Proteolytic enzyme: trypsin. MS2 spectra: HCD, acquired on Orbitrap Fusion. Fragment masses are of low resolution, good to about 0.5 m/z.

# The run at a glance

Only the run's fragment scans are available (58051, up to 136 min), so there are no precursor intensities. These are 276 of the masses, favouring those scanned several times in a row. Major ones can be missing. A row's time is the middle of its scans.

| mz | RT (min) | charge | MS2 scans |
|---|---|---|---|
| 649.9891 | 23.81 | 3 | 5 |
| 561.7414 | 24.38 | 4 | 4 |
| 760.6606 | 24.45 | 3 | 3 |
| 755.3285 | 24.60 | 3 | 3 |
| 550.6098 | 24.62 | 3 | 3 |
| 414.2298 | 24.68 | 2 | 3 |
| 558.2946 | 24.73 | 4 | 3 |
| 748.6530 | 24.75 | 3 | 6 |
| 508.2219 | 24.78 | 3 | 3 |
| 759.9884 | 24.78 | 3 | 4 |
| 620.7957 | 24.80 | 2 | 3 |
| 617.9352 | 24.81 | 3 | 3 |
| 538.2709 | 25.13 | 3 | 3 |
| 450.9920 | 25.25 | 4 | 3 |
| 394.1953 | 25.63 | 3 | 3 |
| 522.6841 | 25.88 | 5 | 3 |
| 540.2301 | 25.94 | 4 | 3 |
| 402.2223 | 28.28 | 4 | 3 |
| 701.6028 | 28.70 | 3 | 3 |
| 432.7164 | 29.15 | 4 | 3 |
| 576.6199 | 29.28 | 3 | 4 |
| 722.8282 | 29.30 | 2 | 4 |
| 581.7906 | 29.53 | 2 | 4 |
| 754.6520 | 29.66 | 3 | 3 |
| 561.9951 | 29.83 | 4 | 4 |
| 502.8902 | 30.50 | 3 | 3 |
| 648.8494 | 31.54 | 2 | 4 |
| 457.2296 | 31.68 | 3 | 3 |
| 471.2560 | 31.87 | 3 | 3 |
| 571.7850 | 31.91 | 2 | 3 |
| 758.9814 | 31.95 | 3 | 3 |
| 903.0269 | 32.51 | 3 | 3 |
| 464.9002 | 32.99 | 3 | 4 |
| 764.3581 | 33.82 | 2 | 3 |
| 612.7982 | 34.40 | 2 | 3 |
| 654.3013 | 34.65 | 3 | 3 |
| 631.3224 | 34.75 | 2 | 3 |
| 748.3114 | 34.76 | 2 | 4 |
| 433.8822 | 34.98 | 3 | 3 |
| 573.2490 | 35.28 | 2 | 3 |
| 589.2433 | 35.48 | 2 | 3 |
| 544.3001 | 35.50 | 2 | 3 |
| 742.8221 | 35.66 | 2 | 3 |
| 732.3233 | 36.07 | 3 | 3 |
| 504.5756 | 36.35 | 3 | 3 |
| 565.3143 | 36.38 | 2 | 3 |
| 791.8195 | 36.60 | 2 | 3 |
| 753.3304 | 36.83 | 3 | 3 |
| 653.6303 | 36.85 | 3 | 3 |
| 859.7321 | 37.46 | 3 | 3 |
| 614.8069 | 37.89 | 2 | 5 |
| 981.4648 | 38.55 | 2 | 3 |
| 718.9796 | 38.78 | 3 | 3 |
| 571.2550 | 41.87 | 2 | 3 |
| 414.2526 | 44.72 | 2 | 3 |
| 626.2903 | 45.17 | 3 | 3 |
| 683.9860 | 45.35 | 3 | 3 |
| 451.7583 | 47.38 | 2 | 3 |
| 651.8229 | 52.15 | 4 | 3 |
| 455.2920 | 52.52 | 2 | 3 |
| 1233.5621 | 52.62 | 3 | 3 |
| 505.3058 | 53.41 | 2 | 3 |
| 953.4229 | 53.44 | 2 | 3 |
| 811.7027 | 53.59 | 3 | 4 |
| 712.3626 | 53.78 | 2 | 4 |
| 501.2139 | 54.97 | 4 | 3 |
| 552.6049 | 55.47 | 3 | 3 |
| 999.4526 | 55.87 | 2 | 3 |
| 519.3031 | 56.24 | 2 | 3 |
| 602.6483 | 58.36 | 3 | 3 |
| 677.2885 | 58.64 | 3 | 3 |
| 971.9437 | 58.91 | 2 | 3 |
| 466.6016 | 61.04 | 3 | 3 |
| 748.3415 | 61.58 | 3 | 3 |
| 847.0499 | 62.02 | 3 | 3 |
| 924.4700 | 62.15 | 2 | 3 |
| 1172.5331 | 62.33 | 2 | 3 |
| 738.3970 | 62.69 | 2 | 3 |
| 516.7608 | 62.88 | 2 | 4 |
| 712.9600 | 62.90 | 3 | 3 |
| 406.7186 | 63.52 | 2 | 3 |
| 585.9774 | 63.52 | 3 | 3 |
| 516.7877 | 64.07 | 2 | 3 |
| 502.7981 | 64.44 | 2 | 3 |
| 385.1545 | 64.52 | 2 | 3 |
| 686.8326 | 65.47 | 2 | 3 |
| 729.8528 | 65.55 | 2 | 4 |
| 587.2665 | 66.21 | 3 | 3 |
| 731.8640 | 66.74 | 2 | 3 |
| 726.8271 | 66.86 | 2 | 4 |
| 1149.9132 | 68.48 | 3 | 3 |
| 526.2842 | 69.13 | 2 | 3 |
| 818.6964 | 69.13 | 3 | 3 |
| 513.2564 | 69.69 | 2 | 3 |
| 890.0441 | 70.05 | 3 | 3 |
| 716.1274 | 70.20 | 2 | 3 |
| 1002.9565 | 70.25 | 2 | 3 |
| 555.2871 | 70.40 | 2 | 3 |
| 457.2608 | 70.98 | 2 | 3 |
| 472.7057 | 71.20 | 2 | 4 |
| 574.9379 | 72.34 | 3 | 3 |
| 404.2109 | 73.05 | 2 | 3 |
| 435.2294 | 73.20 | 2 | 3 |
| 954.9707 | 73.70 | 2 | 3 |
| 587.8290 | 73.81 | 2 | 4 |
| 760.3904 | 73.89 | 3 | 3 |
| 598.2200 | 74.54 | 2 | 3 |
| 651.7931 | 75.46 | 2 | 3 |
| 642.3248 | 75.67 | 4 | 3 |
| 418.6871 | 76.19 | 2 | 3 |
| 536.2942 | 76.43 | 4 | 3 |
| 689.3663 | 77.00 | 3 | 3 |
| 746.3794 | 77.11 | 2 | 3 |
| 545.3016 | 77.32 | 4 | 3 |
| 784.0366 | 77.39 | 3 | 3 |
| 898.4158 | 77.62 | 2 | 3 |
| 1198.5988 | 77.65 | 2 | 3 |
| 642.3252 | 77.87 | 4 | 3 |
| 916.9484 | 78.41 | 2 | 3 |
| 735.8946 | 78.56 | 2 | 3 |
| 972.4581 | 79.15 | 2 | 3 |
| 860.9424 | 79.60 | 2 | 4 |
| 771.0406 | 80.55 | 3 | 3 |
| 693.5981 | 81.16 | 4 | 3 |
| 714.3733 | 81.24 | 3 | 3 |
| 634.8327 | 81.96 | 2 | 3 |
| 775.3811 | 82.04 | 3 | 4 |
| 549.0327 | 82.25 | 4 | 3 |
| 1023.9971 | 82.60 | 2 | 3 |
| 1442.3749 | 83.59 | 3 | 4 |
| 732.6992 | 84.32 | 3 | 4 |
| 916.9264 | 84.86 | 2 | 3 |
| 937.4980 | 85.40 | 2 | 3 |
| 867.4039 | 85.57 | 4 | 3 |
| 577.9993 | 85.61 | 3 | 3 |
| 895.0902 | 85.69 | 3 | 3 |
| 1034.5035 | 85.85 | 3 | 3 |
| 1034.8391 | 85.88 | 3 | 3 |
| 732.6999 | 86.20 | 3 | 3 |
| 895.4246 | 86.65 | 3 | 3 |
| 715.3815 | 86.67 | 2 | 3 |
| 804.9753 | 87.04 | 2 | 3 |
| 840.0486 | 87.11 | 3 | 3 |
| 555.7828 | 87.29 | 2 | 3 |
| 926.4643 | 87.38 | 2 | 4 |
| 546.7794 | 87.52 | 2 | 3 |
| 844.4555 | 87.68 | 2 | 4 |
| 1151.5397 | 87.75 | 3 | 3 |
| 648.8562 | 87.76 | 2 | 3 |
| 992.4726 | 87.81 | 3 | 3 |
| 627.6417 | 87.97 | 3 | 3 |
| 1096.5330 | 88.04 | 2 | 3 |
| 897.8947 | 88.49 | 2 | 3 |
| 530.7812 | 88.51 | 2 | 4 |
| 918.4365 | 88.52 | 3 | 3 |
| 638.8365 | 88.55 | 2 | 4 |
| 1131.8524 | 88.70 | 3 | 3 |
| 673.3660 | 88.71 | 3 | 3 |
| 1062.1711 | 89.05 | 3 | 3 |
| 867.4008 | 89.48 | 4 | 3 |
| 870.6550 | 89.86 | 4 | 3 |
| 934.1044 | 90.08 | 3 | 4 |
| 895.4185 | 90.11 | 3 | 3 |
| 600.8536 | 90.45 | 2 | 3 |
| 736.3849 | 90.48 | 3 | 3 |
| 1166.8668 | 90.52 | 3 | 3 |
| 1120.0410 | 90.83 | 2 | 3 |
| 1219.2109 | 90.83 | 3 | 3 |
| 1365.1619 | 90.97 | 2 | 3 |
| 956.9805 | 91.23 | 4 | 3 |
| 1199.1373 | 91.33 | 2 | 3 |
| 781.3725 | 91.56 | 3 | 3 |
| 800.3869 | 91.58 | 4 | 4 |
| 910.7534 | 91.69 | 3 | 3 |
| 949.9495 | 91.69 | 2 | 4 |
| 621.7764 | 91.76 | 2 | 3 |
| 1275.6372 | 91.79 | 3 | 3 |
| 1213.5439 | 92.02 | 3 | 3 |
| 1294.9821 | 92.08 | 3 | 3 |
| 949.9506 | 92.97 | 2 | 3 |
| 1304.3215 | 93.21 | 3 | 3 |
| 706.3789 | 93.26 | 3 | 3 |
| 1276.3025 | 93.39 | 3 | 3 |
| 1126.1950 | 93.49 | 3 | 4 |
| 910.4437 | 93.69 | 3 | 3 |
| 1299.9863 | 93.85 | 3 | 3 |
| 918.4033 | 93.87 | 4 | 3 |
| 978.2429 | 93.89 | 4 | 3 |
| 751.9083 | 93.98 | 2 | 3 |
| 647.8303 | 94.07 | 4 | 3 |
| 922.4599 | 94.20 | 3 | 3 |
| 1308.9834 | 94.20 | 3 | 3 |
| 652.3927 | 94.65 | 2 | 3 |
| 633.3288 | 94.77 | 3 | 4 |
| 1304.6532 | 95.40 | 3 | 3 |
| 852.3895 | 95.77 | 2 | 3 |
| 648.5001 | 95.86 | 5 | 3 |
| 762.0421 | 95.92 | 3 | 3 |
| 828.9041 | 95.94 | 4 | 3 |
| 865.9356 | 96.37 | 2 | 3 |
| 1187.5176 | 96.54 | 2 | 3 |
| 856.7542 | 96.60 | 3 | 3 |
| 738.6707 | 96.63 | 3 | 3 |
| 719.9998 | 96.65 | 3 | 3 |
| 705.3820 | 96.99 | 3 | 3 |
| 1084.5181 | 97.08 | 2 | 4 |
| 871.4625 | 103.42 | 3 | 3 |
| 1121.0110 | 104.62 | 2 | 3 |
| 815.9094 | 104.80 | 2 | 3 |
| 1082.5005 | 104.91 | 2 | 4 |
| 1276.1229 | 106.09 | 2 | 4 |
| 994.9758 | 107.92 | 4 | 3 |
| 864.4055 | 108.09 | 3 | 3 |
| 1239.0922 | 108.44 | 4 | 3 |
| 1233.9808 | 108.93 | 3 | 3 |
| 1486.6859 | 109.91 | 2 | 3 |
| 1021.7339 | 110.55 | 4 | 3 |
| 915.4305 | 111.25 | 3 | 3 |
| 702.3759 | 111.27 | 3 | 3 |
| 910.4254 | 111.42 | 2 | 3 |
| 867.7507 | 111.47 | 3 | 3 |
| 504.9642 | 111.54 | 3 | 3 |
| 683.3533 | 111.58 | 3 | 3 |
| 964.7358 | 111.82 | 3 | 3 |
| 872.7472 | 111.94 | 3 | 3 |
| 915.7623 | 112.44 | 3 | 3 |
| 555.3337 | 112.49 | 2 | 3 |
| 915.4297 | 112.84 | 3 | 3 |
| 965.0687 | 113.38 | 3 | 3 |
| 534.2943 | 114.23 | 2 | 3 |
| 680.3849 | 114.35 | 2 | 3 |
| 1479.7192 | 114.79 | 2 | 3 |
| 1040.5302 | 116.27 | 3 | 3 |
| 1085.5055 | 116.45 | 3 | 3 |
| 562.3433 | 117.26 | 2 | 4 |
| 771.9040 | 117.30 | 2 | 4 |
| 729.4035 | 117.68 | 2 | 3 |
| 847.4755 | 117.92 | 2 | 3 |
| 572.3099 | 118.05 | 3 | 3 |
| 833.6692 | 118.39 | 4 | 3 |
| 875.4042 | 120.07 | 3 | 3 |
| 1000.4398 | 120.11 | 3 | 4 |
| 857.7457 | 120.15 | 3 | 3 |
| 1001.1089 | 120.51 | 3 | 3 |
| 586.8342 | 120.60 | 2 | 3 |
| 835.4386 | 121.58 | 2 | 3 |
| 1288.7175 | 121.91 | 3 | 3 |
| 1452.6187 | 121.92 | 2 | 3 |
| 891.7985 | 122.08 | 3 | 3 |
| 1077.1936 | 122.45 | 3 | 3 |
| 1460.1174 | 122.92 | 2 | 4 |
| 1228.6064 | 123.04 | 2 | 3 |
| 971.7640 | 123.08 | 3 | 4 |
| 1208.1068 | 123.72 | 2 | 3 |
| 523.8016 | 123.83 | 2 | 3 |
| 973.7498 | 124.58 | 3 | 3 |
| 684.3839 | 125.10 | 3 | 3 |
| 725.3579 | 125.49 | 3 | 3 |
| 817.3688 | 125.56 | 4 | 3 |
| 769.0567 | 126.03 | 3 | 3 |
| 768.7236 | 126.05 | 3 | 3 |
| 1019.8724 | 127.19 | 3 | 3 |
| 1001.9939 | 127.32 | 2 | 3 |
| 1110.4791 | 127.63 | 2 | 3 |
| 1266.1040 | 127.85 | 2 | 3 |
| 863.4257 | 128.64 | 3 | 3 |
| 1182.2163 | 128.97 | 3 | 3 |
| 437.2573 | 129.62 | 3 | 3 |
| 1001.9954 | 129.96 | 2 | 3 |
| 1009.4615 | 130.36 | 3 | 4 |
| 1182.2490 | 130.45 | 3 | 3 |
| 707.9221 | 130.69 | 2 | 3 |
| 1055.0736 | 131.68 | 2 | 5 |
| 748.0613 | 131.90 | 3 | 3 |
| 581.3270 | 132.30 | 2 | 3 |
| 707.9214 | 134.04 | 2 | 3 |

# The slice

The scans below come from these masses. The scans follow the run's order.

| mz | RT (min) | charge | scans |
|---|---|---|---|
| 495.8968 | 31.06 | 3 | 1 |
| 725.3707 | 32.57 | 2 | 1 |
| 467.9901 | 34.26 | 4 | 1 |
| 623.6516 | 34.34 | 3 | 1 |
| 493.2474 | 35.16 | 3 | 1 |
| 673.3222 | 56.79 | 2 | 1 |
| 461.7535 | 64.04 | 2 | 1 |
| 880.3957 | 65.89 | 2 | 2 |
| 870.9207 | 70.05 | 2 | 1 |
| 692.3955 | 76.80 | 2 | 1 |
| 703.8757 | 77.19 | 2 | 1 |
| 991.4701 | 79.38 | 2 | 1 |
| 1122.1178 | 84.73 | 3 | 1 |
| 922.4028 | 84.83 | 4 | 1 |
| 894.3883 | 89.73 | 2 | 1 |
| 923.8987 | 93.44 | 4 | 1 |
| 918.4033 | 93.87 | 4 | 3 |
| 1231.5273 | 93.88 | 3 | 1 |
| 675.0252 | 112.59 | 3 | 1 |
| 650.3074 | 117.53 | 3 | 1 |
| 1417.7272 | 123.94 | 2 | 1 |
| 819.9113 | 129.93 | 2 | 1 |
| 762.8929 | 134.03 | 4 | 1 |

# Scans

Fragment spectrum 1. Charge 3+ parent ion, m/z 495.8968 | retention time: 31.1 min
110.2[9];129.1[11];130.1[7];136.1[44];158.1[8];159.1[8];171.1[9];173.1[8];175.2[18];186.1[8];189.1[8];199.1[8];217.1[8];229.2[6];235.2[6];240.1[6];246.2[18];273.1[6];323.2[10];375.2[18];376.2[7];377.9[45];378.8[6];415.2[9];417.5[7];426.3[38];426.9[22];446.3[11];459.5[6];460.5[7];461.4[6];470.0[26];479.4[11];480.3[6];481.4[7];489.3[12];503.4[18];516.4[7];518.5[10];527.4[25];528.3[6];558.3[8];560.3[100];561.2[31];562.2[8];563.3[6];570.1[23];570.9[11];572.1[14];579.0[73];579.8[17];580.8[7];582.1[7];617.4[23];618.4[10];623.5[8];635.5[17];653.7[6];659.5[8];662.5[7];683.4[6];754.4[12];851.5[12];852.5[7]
Annotation:
175.2	y1
375.2	y3
489.3	y4
617.4	y5
754.4	y6
377.9	y6++
851.5	y7
426.3	y7++
470.0	y8++
527.4	y9++
579.0	y10++
635.5	y11++
217.1	b2
158.1	y1-NH3
199.1	b2-H2O
415.2	b4-H2O
189.1	a2
110.2	imm(H)
618.4	y5 M+1
852.5	y7 M+1
Rank 1: ESLCDSPHQNLSR
Match confidence: fairly confident, 90%

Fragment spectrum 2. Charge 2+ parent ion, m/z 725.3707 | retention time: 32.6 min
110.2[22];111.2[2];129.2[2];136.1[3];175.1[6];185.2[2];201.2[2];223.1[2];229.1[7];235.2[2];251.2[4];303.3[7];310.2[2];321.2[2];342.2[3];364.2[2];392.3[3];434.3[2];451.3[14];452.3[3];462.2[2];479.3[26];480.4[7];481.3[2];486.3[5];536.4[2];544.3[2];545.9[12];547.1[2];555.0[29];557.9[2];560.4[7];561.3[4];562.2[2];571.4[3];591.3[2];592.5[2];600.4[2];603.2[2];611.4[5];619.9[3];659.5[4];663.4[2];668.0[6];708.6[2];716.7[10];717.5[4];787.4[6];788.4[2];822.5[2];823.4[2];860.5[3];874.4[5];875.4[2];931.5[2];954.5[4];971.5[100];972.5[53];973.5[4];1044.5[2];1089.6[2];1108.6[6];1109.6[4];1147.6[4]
Annotation:
175.1	y1
303.3	y2
561.3	y4
787.4	y6
874.4	y7
971.5	y8
486.3	y8++
1108.6	y9
555.0	y9++
611.4	y10++
668.0	y11++
229.1	b2
342.2	b3
479.3	b4
663.4	b6
1147.6	b10
954.5	y8-NH3
545.9	y9-H2O++
201.2	a2
451.3	a4
716.7	precursor-H2O++
110.2	imm(H)
480.4	b4 M+1
562.2	y4 M+1
788.4	y6 M+1
875.4	y7 M+1
972.5	y8 M+1
1109.6	y9 M+1
Rank 1: DLLHPSPEEEKR
Match confidence: confident, 99%

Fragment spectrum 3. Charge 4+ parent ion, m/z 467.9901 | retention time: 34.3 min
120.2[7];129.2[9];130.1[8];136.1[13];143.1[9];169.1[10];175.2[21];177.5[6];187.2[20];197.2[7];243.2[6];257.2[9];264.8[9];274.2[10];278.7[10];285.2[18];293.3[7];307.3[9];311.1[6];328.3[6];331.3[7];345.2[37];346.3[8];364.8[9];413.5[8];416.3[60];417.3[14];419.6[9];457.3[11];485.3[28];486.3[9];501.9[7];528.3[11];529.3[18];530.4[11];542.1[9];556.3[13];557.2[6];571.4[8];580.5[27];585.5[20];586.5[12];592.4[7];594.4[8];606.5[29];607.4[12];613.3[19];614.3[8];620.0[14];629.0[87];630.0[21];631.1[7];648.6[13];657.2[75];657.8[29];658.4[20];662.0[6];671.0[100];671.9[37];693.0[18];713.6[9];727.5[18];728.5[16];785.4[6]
Annotation:
175.2	y1
274.2	y2
345.2	y3
416.3	y4
529.3	y5
658.4	y6
580.5	y10++
629.0	y11++
657.2	y12++
693.0	y13++
285.2	b3
143.1	b3++
485.3	b5
243.2	b5++
556.3	b6
278.7	b6++
613.3	b7
307.3	b7++
542.1	b11++
606.5	b12++
671.0	b13++
727.5	b14++
328.3	y3-NH3
197.2	b2-NH3
662.0	b13-H2O++
457.3	a5
257.2	a3 or y2-NH3
417.3	y4 M+1
486.3	b5 M+1
557.2	b6 M+1
614.3	b7 M+1
Rank 1: GRAPCAGPSREEELAAVR
Match confidence: fairly confident, 90%

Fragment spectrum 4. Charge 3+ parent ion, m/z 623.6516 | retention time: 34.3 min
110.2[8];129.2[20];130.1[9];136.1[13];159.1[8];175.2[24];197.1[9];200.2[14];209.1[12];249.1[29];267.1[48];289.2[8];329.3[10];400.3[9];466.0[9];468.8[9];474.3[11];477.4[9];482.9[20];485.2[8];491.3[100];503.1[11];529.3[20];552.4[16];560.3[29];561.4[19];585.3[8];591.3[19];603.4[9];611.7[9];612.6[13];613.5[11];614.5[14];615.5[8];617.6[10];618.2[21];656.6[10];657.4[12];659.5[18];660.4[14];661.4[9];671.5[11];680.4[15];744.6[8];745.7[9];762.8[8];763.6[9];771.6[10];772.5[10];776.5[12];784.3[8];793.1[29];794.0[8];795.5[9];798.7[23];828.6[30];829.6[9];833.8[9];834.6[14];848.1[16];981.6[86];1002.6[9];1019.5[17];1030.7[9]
Same neutral mass as scan 3, in a different charge state and at about the same time. Recurring here: scan 3's b5, y1, y5 and y12++.
Annotation:
175.2	y1
529.3	y5
657.4	y12++
744.6	y14++
793.1	y15++
828.6	y16++
485.2	b5
477.4	b10++
762.8	b15++
798.7	b16++
848.1	b17++
197.1	b2-NH3
267.1	b3-H2O
Rank 1: GRAPCAGPSREEELAAVR
Match confidence: fairly confident, 90%

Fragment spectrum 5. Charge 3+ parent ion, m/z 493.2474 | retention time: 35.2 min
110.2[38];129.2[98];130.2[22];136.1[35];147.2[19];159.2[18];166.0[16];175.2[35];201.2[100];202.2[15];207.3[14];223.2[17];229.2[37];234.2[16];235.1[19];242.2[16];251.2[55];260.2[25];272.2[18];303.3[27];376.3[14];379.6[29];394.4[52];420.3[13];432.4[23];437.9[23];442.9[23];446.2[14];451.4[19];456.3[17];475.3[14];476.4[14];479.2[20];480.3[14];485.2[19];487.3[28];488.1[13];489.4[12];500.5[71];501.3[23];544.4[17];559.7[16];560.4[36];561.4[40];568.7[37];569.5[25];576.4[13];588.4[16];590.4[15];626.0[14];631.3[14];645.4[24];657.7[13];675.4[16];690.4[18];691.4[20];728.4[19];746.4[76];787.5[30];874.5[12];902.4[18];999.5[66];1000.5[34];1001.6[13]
Compared with scan 2, this peptide measures about 27.99 Da heavier. The peaks in common include that scan's b2, b4, y1, y2, y4 and y6. Shifted by that mass, divided by the ion's charge: that scan's b6 to 691.4, y7 to 902.4, y8 to 999.5, y8++ to 500.5, y9++ to 568.7.
Annotation:
175.2	y1
303.3	y2
432.4	y3
561.4	y4
690.4	y5
787.5	y6
394.4	y6++
902.4	y7
999.5	y8
500.5	y8++
568.7	y9++
229.2	b2
479.2	b4
576.4	b5
691.4	b6
588.4	b10++
201.2	a2
487.3	precursor-H2O+++
110.2	imm(H)
1000.5	y8 M+1
Rank 1: DLLHPS(+27.99)PEEEKR
Match confidence: fairly confident, 85%

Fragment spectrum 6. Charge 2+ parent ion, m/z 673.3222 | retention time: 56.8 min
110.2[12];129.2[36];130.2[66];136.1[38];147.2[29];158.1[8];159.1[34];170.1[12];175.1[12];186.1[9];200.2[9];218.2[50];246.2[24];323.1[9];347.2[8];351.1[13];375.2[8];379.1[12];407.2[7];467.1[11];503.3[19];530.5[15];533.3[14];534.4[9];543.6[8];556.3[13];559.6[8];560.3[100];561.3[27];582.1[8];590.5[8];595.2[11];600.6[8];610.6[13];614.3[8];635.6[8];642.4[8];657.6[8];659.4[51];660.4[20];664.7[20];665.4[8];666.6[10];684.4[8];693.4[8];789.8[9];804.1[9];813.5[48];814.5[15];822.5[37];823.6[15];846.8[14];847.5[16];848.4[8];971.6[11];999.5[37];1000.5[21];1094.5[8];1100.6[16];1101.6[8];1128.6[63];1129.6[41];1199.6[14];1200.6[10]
Annotation:
147.2	y1
218.2	y2
347.2	y3
533.3	y4
530.5	y8++
158.1	b1
556.3	b4
684.4	b5
813.5	b6
407.2	b6++
999.5	b7
1128.6	b8
1199.6	b9
600.6	b9++
129.2	y1-H2O
200.2	y2-H2O
130.2	a1
1100.6	a8
664.7	precursor-H2O++
159.1	imm(W)
814.5	b6 M+1
1000.5	b7 M+1
1129.6	b8 M+1
1200.6	b9 M+1
Rank 1: (+27.99)-EELRQEWEAK
Match confidence: fairly confident, 85%

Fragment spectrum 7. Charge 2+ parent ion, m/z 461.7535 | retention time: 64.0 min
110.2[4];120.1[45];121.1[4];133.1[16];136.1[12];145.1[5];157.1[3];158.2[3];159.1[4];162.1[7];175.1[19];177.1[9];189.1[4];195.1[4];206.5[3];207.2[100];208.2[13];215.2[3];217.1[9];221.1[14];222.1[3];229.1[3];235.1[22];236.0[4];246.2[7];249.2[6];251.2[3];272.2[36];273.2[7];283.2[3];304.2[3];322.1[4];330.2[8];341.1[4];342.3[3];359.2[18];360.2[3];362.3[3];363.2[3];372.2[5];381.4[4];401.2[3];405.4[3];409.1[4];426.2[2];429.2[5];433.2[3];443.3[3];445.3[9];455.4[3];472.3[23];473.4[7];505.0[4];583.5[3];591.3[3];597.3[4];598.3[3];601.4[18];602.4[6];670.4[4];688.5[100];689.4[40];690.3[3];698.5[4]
Annotation:
175.1	y1
246.2	y2
359.2	y3
472.3	y4
601.4	y5
688.5	y6
235.1	b2
322.1	b3
157.1	y1-H2O
158.2	y1-NH3
229.1	y2-NH3
583.5	y5-H2O
670.4	y6-H2O
217.1	b2-H2O
304.2	b3-H2O
433.2	b4-H2O
207.2	a2
120.1	imm(F)
360.2	y3 M+1
473.4	y4 M+1
602.4	y5 M+1
689.4	y6 M+1
Rank 1: SFSELLAR
Match confidence: confident, 99%

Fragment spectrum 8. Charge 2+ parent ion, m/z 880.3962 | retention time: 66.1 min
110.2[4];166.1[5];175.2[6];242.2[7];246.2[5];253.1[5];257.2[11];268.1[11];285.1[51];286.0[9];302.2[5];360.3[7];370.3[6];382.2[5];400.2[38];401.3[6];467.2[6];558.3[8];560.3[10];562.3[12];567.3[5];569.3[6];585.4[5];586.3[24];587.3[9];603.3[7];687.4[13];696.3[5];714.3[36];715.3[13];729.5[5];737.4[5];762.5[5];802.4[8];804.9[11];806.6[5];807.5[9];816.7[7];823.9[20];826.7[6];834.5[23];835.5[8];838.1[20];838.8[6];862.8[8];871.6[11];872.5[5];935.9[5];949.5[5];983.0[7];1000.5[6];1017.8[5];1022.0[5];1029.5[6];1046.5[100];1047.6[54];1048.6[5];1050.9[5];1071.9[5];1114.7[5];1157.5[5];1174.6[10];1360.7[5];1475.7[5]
Annotation:
175.2	y1
246.2	y2
360.3	y3
687.4	y6
834.5	y7
949.5	y8
1046.5	y9
1174.6	y10
1360.7	y11
1475.7	y12
285.1	b2
400.2	b3
714.3	b5
1029.5	y9-NH3
382.2	b3-H2O
696.3	b5-H2O
257.2	a2
558.3	a4
586.3	b4 or y5
871.6	precursor-H2O++
110.2	imm(H)
401.3	b3 M+1
715.3	b5 M+1
835.5	y7 M+1
1047.6	y9 M+1
Rank 1: FHDWQPDFTPENAR
Match confidence: confident, 99%

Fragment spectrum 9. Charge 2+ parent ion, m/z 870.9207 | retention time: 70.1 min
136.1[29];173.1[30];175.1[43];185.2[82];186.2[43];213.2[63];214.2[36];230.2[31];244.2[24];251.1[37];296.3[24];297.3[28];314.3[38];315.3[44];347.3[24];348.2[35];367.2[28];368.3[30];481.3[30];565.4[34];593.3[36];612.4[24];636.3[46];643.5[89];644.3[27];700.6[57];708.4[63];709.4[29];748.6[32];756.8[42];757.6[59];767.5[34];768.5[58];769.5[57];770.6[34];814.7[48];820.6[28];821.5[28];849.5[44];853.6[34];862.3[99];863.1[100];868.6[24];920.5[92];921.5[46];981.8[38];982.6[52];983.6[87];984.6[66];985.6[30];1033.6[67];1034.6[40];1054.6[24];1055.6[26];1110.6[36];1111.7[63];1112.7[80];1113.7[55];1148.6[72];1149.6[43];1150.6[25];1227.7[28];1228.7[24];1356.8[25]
Annotation:
175.1	y1
636.3	y5
849.5	y7
920.5	y8
1033.6	y9
1148.6	y10
643.5	y11++
700.6	y12++
814.7	y14++
593.3	b5
708.4	b6
821.5	b7
314.3	a3
565.4	a5
862.3	precursor-H2O++
709.4	b6 M+1
921.5	y8 M+1
1034.6	y9 M+1
1149.6	y10 M+1
Rank 1: IDINHDIANVTEQCR
Match confidence: fairly confident, 90%

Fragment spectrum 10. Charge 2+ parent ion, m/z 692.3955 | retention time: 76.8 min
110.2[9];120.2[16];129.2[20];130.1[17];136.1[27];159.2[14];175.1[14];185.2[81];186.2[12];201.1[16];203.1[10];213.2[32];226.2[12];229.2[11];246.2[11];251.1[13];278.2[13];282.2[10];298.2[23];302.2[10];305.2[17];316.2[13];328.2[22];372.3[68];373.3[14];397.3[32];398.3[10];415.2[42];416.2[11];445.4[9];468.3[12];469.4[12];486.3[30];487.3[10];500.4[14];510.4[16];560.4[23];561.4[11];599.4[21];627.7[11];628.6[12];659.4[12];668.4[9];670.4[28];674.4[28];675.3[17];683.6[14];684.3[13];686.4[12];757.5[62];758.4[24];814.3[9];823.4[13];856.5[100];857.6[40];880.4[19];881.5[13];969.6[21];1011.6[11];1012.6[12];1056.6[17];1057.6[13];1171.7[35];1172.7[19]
Annotation:
372.3	y3
486.3	y4
599.4	y5
670.4	y6
757.5	y7
856.5	y8
969.6	y9
1056.6	y10
1171.7	y11
213.2	b2
328.2	b3
415.2	b4
1012.6	b10
129.2	y1-H2O
468.3	y4-H2O
397.3	b4-H2O
510.4	b5-H2O
185.2	a2
683.6	precursor-H2O++
373.3	y3 M+1
398.3	b4-H2O M+1
416.2	b4 M+1
487.3	y4 M+1
758.4	y7 M+1
857.6	y8 M+1
1057.6	y10 M+1
1172.7	y11 M+1
Rank 1: VIDSIVSAINPQK
Match confidence: confident, 99%

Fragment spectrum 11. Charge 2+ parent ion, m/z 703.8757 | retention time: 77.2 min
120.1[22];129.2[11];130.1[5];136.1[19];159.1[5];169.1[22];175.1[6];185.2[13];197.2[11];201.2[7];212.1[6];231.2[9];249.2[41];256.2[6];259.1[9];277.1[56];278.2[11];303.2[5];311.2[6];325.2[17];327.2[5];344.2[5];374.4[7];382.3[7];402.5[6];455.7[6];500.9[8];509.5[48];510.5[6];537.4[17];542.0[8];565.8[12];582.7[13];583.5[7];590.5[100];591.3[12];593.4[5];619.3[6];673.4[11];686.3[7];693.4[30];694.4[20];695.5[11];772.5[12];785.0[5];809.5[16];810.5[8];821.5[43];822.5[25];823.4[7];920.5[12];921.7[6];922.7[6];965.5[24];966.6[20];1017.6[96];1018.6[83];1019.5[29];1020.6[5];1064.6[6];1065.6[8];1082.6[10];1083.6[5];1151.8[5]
Annotation:
175.1	y1
303.2	y3
374.4	y4
537.4	y5
693.4	y7
821.5	y8
920.5	y9
1017.6	y10
509.5	y10++
565.8	y11++
277.1	b2
619.3	y6-NH3
259.1	b2-H2O
249.2	a2
686.3	a6
120.1	imm(F)
136.1	imm(Y)
822.5	y8 M+1
921.7	y9 M+1
Rank 1: EFIPVQGVYAAGR
Match confidence: confident, 99%

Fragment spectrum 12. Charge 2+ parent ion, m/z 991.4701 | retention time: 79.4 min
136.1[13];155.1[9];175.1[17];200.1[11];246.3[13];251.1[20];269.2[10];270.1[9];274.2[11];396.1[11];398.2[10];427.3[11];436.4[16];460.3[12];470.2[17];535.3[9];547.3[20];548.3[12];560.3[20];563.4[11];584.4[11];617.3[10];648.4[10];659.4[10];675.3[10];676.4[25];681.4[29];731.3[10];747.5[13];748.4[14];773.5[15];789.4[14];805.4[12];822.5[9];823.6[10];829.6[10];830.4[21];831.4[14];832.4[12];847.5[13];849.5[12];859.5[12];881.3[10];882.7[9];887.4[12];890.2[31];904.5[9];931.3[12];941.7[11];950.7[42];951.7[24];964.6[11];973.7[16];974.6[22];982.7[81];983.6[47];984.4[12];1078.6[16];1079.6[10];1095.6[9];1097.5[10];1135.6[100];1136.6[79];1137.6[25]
Annotation:
175.1	y1
274.2	y2
460.3	y3
547.3	y4
676.4	y5
789.4	y6
1078.6	y9
1135.6	y10
200.1	b2
847.5	b8
904.5	b9
659.4	y5-NH3
269.2	b3-H2O
398.2	b4-H2O
470.2	b5-NH3
617.3	b6-NH3
731.3	b7-NH3
830.4	b8-NH3
887.4	b9-NH3
748.4	b7 or y13++
982.7	precursor-H2O++
831.4	b8-NH3 M+1
1079.6	y9 M+1
1136.6	y10 M+1
Rank 1: QASEAM(+15.99)NVGSTTLESWVR
Match confidence: confident, 99%

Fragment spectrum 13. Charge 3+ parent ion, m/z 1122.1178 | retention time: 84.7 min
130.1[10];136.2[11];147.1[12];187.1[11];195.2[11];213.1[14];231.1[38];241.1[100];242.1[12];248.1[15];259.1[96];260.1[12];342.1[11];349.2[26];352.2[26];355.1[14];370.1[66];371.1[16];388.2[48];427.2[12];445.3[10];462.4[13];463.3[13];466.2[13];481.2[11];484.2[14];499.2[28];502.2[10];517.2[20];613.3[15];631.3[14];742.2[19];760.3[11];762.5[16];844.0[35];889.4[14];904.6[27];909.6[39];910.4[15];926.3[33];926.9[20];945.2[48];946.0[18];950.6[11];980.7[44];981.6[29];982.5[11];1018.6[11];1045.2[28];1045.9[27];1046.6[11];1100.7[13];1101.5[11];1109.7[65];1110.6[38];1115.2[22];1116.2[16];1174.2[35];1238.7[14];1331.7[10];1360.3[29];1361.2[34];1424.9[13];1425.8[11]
Annotation:
147.1	y1
248.1	y2
349.2	y3
462.4	y4
762.5	y12++
844.0	y13++
909.6	y14++
945.2	y15++
980.7	y16++
1045.2	y17++
1109.7	y18++
1174.2	y19++
1238.7	y20++
1331.7	y22++
1360.3	y23++
1424.9	y24++
259.1	b2
388.2	b3
517.2	b4
760.3	b7
889.4	b8
1115.2	b19++
1100.7	y18-H2O++
241.1	b2-H2O
370.1	b3-H2O
499.2	b4-H2O
742.2	b7-H2O
231.1	a2
130.1	y1-NH3 or b2++
445.3	y4-NH3 or b8++
136.2	imm(Y)
371.1	b3-H2O M+1
Rank 1: EEEEEGGEEEEEAAMYEEEMEREEITTK
Match confidence: confident, 99%

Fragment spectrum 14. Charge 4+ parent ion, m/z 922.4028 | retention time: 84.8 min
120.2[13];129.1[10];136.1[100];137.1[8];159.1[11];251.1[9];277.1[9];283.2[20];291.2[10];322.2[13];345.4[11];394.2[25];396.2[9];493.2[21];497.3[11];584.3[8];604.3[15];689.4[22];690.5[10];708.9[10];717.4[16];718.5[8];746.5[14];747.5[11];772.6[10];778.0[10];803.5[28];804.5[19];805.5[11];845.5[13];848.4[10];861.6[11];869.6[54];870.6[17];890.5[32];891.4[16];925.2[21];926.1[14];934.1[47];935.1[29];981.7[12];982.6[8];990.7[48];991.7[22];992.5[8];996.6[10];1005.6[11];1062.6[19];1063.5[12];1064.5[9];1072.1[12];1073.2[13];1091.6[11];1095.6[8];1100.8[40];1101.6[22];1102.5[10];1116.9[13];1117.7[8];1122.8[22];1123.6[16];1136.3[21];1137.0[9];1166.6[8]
Annotation:
291.2	y3
394.2	y4
493.2	y5
689.4	y7
345.4	y7++
746.5	y8
803.5	y9
890.5	y10
1005.6	y11
1062.6	y12
869.6	y19++
934.1	y20++
990.7	y21++
1072.1	y22++
1100.8	y23++
1136.3	y24++
1122.8	y34+++
159.1	b2
322.2	b3
604.3	b6
717.4	b7
1166.6	b11
120.2	imm(F)
136.1	imm(Y)
690.5	y7 M+1
718.5	b7 M+1
891.4	y10 M+1
1063.5	y12 M+1
Rank 1: SAYPGQITSNM[+15.9949]FCAGYLEGGKDSCQGDSGGPVVCSGK
Match confidence: fairly confident, 90%

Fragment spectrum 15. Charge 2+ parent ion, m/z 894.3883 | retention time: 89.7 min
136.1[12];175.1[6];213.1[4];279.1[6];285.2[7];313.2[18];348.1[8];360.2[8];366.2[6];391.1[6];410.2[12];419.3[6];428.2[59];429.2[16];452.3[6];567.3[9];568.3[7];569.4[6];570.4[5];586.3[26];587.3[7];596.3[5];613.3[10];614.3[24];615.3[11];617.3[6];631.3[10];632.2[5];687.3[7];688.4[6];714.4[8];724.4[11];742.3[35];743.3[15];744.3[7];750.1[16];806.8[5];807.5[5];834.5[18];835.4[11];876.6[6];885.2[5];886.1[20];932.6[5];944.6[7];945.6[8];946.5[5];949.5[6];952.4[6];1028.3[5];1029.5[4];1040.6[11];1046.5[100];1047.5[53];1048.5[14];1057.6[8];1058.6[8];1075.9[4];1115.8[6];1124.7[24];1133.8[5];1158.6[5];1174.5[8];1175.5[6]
Compared with scan 8, this peptide measures about 27.98 Da heavier. Recurring here: that scan's y1, y3, y6, y7, y8, y9 and y10. Shifted by that mass: scan 8's b2 to 313.2, b3 to 428.2, b5 to 742.3.
Annotation:
175.1	y1
360.2	y3
586.3	y5
687.3	y6
834.5	y7
949.5	y8
1046.5	y9
1174.5	y10
313.2	b2
428.2	b3
614.3	b4
742.3	b5
410.2	b3-H2O
596.3	b4-H2O
724.4	b5-H2O
285.2	a2
714.4	a5
429.2	b3 M+1
587.3	y5 M+1
615.3	b4 M+1
743.3	b5 M+1
835.4	y7 M+1
1047.5	y9 M+1
1175.5	y10 M+1
Rank 1: (+27.99)-FHDWQPDFTPENAR
Match confidence: fairly confident, 90%

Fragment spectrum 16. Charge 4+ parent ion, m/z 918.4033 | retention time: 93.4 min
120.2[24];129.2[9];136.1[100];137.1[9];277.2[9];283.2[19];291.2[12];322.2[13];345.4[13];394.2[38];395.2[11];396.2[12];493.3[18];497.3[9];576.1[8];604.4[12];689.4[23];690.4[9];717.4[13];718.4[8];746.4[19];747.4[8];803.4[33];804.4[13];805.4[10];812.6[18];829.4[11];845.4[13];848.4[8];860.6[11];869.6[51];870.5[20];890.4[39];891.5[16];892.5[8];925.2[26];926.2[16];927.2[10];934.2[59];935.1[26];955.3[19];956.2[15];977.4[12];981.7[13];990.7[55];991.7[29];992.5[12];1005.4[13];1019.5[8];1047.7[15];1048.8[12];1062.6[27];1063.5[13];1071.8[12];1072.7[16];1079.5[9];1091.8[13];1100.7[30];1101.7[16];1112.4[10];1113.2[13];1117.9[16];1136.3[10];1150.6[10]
Against scan 14, this peptide measures about 16.00 Da lighter. Shared peaks include scan 14's y10, y11, y12, y19++, y20++, y21++, y23++ and y24++. Moved by the same mass: that scan's b11 to 1150.6.
Annotation:
291.2	y3
394.2	y4
493.3	y5
689.4	y7
345.4	y7++
746.4	y8
803.4	y9
890.4	y10
1005.4	y11
1062.6	y12
812.6	y17++
869.6	y19++
934.2	y20++
990.7	y21++
1100.7	y23++
1136.3	y24++
322.2	b3
604.4	b6
717.4	b7
1019.5	b10
1150.6	b11
120.2	imm(F)
136.1	imm(Y)
395.2	y4 M+1
690.4	y7 M+1
718.4	b7 M+1
747.4	y8 M+1
804.4	y9 M+1
891.5	y10 M+1
1063.5	y12 M+1
Rank 1: SAYPGQITSNMFCAGYLEGGKDSCQGDSGGPVVCSGK
Match confidence: fairly confident, 90%

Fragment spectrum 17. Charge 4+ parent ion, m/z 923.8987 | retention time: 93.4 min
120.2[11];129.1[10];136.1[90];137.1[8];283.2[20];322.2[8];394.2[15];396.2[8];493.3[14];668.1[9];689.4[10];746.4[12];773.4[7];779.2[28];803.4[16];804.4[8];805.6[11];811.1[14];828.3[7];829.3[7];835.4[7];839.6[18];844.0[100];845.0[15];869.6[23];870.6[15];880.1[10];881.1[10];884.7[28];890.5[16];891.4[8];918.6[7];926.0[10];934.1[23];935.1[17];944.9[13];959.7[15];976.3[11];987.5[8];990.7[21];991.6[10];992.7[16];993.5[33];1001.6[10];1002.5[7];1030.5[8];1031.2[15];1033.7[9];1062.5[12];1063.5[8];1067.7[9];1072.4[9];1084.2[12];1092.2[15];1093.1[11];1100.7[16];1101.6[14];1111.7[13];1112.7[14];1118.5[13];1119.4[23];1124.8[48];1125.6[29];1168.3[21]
Annotation:
394.2	y4
493.3	y5
689.4	y7
746.4	y8
803.4	y9
890.5	y10
1062.5	y12
869.6	y19++
944.9	y20++
1001.6	y21++
668.1	y21+++
1111.7	y23++
1030.5	y31+++
1124.8	y34+++
322.2	b3
129.1	y1-H2O
120.2	imm(F)
136.1	imm(Y)
804.4	y9 M+1
891.4	y10 M+1
1063.5	y12 M+1
Rank 1: SAYPGQITSNMFCAGYLEGGKDSCQGDSGGPVVCSGK with a sodium ion in place of a proton (+21.982 Da) (unlocalised)
Match confidence: tentative, 40%

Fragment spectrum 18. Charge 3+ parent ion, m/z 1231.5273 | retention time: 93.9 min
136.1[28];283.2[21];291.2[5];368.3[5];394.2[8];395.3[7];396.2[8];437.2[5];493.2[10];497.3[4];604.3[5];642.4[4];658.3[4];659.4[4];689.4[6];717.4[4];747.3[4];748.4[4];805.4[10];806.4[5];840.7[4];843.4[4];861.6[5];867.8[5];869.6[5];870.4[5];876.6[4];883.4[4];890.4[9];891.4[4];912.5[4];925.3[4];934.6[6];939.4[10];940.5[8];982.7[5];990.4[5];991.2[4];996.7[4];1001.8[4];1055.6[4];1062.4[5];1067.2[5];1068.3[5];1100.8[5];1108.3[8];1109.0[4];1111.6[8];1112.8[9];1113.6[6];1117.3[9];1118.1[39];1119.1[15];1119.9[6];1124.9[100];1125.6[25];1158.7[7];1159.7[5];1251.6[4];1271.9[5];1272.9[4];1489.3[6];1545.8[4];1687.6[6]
Annotation:
291.2	y3
394.2	y4
493.2	y5
689.4	y7
890.4	y10
1062.4	y12
748.4	y16++
869.6	y19++
1111.6	y23++
1124.9	y34+++
604.3	b6
717.4	b7
136.1	imm(Y)
891.4	y10 M+1
Rank 1: SAYPGQITSNMFCAGYLEGGKDSCQGDSGGPVVCSGK + a sodium ion in place of a proton (+21.982 Da) (site open)
Match confidence: tentative, 40%

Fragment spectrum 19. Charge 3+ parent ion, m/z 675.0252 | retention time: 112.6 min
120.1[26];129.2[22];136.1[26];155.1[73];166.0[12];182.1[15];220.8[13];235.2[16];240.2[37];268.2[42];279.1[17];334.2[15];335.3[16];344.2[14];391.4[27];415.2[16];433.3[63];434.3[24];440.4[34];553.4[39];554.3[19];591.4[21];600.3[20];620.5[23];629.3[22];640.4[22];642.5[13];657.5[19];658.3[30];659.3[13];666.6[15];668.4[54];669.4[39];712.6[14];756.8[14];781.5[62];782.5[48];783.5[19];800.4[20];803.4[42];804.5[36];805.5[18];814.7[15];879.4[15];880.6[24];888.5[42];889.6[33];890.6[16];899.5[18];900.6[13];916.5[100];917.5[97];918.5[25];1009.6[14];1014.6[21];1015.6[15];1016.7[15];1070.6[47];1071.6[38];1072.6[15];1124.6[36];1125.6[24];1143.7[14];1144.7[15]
Annotation:
440.4	y3
220.8	y3++
553.4	y4
668.4	y5
781.5	y6
391.4	y6++
880.6	y7
1009.6	y8
1124.6	y9
712.6	y12++
155.1	b2
268.2	b3
415.2	b4
600.3	b6
800.4	b8
899.5	b9
1014.6	b10
1143.7	b11
240.2	a3
120.1	imm(F)
554.3	y4 M+1
1015.6	b10 M+1
1125.6	y9 M+1
Rank 1: PGIFNASLVDEVLDIHQR
Match confidence: confident, 99%

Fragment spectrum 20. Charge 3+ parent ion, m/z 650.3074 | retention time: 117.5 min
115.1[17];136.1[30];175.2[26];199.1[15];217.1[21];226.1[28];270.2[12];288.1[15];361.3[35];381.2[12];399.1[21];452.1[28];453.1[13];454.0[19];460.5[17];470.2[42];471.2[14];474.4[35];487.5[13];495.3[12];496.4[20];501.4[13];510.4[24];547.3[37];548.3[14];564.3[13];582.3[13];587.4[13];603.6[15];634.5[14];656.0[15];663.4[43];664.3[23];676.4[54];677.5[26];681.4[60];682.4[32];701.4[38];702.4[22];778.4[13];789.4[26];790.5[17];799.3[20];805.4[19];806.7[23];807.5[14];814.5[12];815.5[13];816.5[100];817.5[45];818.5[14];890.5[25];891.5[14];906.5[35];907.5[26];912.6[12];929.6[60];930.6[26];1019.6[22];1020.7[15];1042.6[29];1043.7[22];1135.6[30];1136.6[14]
Relative to scan 12, the neutral mass is about 33.03 Da lighter. The peaks in common include that scan's y1, y4, y5, y6 and y10. Moved by the same mass: scan 12's b8 to 814.5.
Annotation:
175.2	y1
547.3	y4
676.4	y5
789.4	y6
890.5	y7
496.4	y8++
1135.6	y10
270.2	b3
399.1	b4
470.2	b5
814.5	b8
381.2	b4-H2O
452.1	b5-H2O
471.2	b5 M+1
548.3	y4 M+1
677.5	y5 M+1
790.5	y6 M+1
891.5	y7 M+1
1136.6	y10 M+1
Rank 1: (-17.03)-QASEAMNVGSTTLESWVR
Match confidence: confident, 99%

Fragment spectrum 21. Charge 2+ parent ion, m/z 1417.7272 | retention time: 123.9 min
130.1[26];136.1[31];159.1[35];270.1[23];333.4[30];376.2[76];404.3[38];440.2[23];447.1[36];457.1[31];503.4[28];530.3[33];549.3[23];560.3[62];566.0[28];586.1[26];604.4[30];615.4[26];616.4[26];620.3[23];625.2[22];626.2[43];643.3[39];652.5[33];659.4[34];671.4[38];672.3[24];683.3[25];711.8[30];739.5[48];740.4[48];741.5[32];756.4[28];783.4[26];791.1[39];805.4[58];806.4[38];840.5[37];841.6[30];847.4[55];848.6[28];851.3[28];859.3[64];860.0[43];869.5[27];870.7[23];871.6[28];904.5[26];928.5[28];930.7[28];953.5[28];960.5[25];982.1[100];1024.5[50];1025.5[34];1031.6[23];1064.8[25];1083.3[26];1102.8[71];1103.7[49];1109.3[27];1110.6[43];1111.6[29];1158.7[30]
Annotation:
549.3	y4
620.3	y5
783.4	y6
840.5	y7
953.5	y8
1024.5	y9
457.1	b4
671.4	b6
130.1	y1-NH3
136.1	imm(Y)
159.1	imm(W)
1025.5	y9 M+1
Rank 1: DVLETLGTDKQPSDVLVALGYASWEK
Match confidence: fairly confident, 90%

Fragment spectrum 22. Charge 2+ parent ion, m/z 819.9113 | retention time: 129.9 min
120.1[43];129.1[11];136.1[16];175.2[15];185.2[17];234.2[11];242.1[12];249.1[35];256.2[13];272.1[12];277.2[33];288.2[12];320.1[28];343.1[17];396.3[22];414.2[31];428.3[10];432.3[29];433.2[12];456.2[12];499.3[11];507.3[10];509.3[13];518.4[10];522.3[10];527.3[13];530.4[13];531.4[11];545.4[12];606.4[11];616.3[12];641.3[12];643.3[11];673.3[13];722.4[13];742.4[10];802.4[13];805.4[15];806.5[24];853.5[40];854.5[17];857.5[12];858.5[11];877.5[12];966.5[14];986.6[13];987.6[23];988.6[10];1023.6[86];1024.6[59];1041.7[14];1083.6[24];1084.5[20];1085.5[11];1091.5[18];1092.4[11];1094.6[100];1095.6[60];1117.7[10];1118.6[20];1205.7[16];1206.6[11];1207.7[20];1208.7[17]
Annotation:
175.2	y1
288.2	y2
522.3	y4
722.4	y6
853.5	y7
966.5	y8
1023.6	y9
1094.6	y10
1207.7	y11
432.3	b5
545.4	b6
616.3	b7
673.3	b8
1117.7	b12
242.1	b3-H2O
343.1	b4-H2O
414.2	b5-H2O
527.3	b6-H2O
120.1	imm(F)
433.2	b5 M+1
854.5	y7 M+1
1024.6	y9 M+1
1095.6	y10 M+1
1208.7	y11 M+1
Rank 1: N(+0.98)GSTAIAGIMAESFLR
Match confidence: confident, 99%

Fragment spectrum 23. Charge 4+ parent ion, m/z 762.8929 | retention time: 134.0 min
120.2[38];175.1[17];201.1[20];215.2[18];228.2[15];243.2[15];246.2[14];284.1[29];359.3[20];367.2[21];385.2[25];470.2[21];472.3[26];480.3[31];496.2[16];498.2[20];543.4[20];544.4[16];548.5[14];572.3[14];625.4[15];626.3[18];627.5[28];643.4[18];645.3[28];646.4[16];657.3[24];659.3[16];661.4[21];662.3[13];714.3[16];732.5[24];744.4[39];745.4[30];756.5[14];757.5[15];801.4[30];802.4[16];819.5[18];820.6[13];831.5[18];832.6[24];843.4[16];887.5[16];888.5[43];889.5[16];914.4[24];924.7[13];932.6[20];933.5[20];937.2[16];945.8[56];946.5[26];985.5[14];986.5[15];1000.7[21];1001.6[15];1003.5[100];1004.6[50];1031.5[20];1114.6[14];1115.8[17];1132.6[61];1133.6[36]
Annotation:
175.1	y1
246.2	y2
359.3	y3
472.3	y4
543.4	y5
744.4	y7
831.5	y8
888.5	y9
1003.5	y10
1132.6	y11
945.8	y18++
1115.8	y21++
243.2	b2
661.4	b6
732.5	b7
819.5	b8
932.6	b9
1031.5	b10
228.2	y2-H2O
985.5	y10-H2O
986.5	y10-NH3
1114.6	y11-H2O
572.3	b5-H2O
643.4	b6-H2O
801.4	b8-H2O
215.2	a2
657.3	y6 or b13++
120.2	imm(F)
802.4	b8-H2O M+1
889.5	y9 M+1
1004.6	y10 M+1
1133.6	y11 M+1
Rank 1: ELAEFAASLVQPGETIFIEN(+0.98)GSSNALLAR
Match confidence: confident, 98%

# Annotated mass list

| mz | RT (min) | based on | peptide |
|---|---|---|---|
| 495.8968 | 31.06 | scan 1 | ESLCDSPHQNLSR |
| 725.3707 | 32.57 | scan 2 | DLLHPSPEEEKR |
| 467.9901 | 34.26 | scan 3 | GRAPCAGPSREEELAAVR |
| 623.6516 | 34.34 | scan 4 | GRAPCAGPSREEELAAVR |
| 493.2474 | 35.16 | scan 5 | DLLHPS(+27.99)PEEEKR |
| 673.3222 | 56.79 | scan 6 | (+27.99)-EELRQEWEAK |
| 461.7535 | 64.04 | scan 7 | SFSELLAR |
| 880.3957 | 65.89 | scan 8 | FHDWQPDFTPENAR |
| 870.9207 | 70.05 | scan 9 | IDINHDIANVTEQCR |
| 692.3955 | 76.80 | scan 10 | VIDSIVSAINPQK |
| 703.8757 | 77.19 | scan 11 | EFIPVQGVYAAGR |
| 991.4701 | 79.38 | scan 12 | QASEAM(+15.99)NVGSTTLESWVR |
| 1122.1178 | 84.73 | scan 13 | EEEEEGGEEEEEAAMYEEEMEREEITTK |
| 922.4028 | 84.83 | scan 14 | SAYPGQITSNM[+15.9949]FCAGYLEGGKDSCQGDSGGPVVCSGK |
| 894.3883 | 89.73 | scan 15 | (+27.99)-FHDWQPDFTPENAR |
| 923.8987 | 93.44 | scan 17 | SAYPGQITSNMFCAGYLEGGKDSCQGDSGGPVVCSGK + a sodium ion in place of a proton (+21.982 Da) (site open) (only a guess) |
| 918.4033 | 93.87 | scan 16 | SAYPGQITSNMFCAGYLEGGKDSCQGDSGGPVVCSGK |
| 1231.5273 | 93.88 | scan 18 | SAYPGQITSNMFCAGYLEGGKDSCQGDSGGPVVCSGK plus a sodium ion in place of a proton (+21.982 Da), site not determined (only a guess) |
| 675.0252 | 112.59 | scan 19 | PGIFNASLVDEVLDIHQR |
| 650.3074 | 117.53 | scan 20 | (-17.03)-QASEAMNVGSTTLESWVR |
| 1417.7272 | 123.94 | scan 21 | DVLETLGTDKQPSDVLVALGYASWEK |
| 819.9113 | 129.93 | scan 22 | N(+0.98)GSTAIAGIMAESFLR |
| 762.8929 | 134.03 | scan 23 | ELAEFAASLVQPGETIFIEN(+0.98)GSSNALLAR |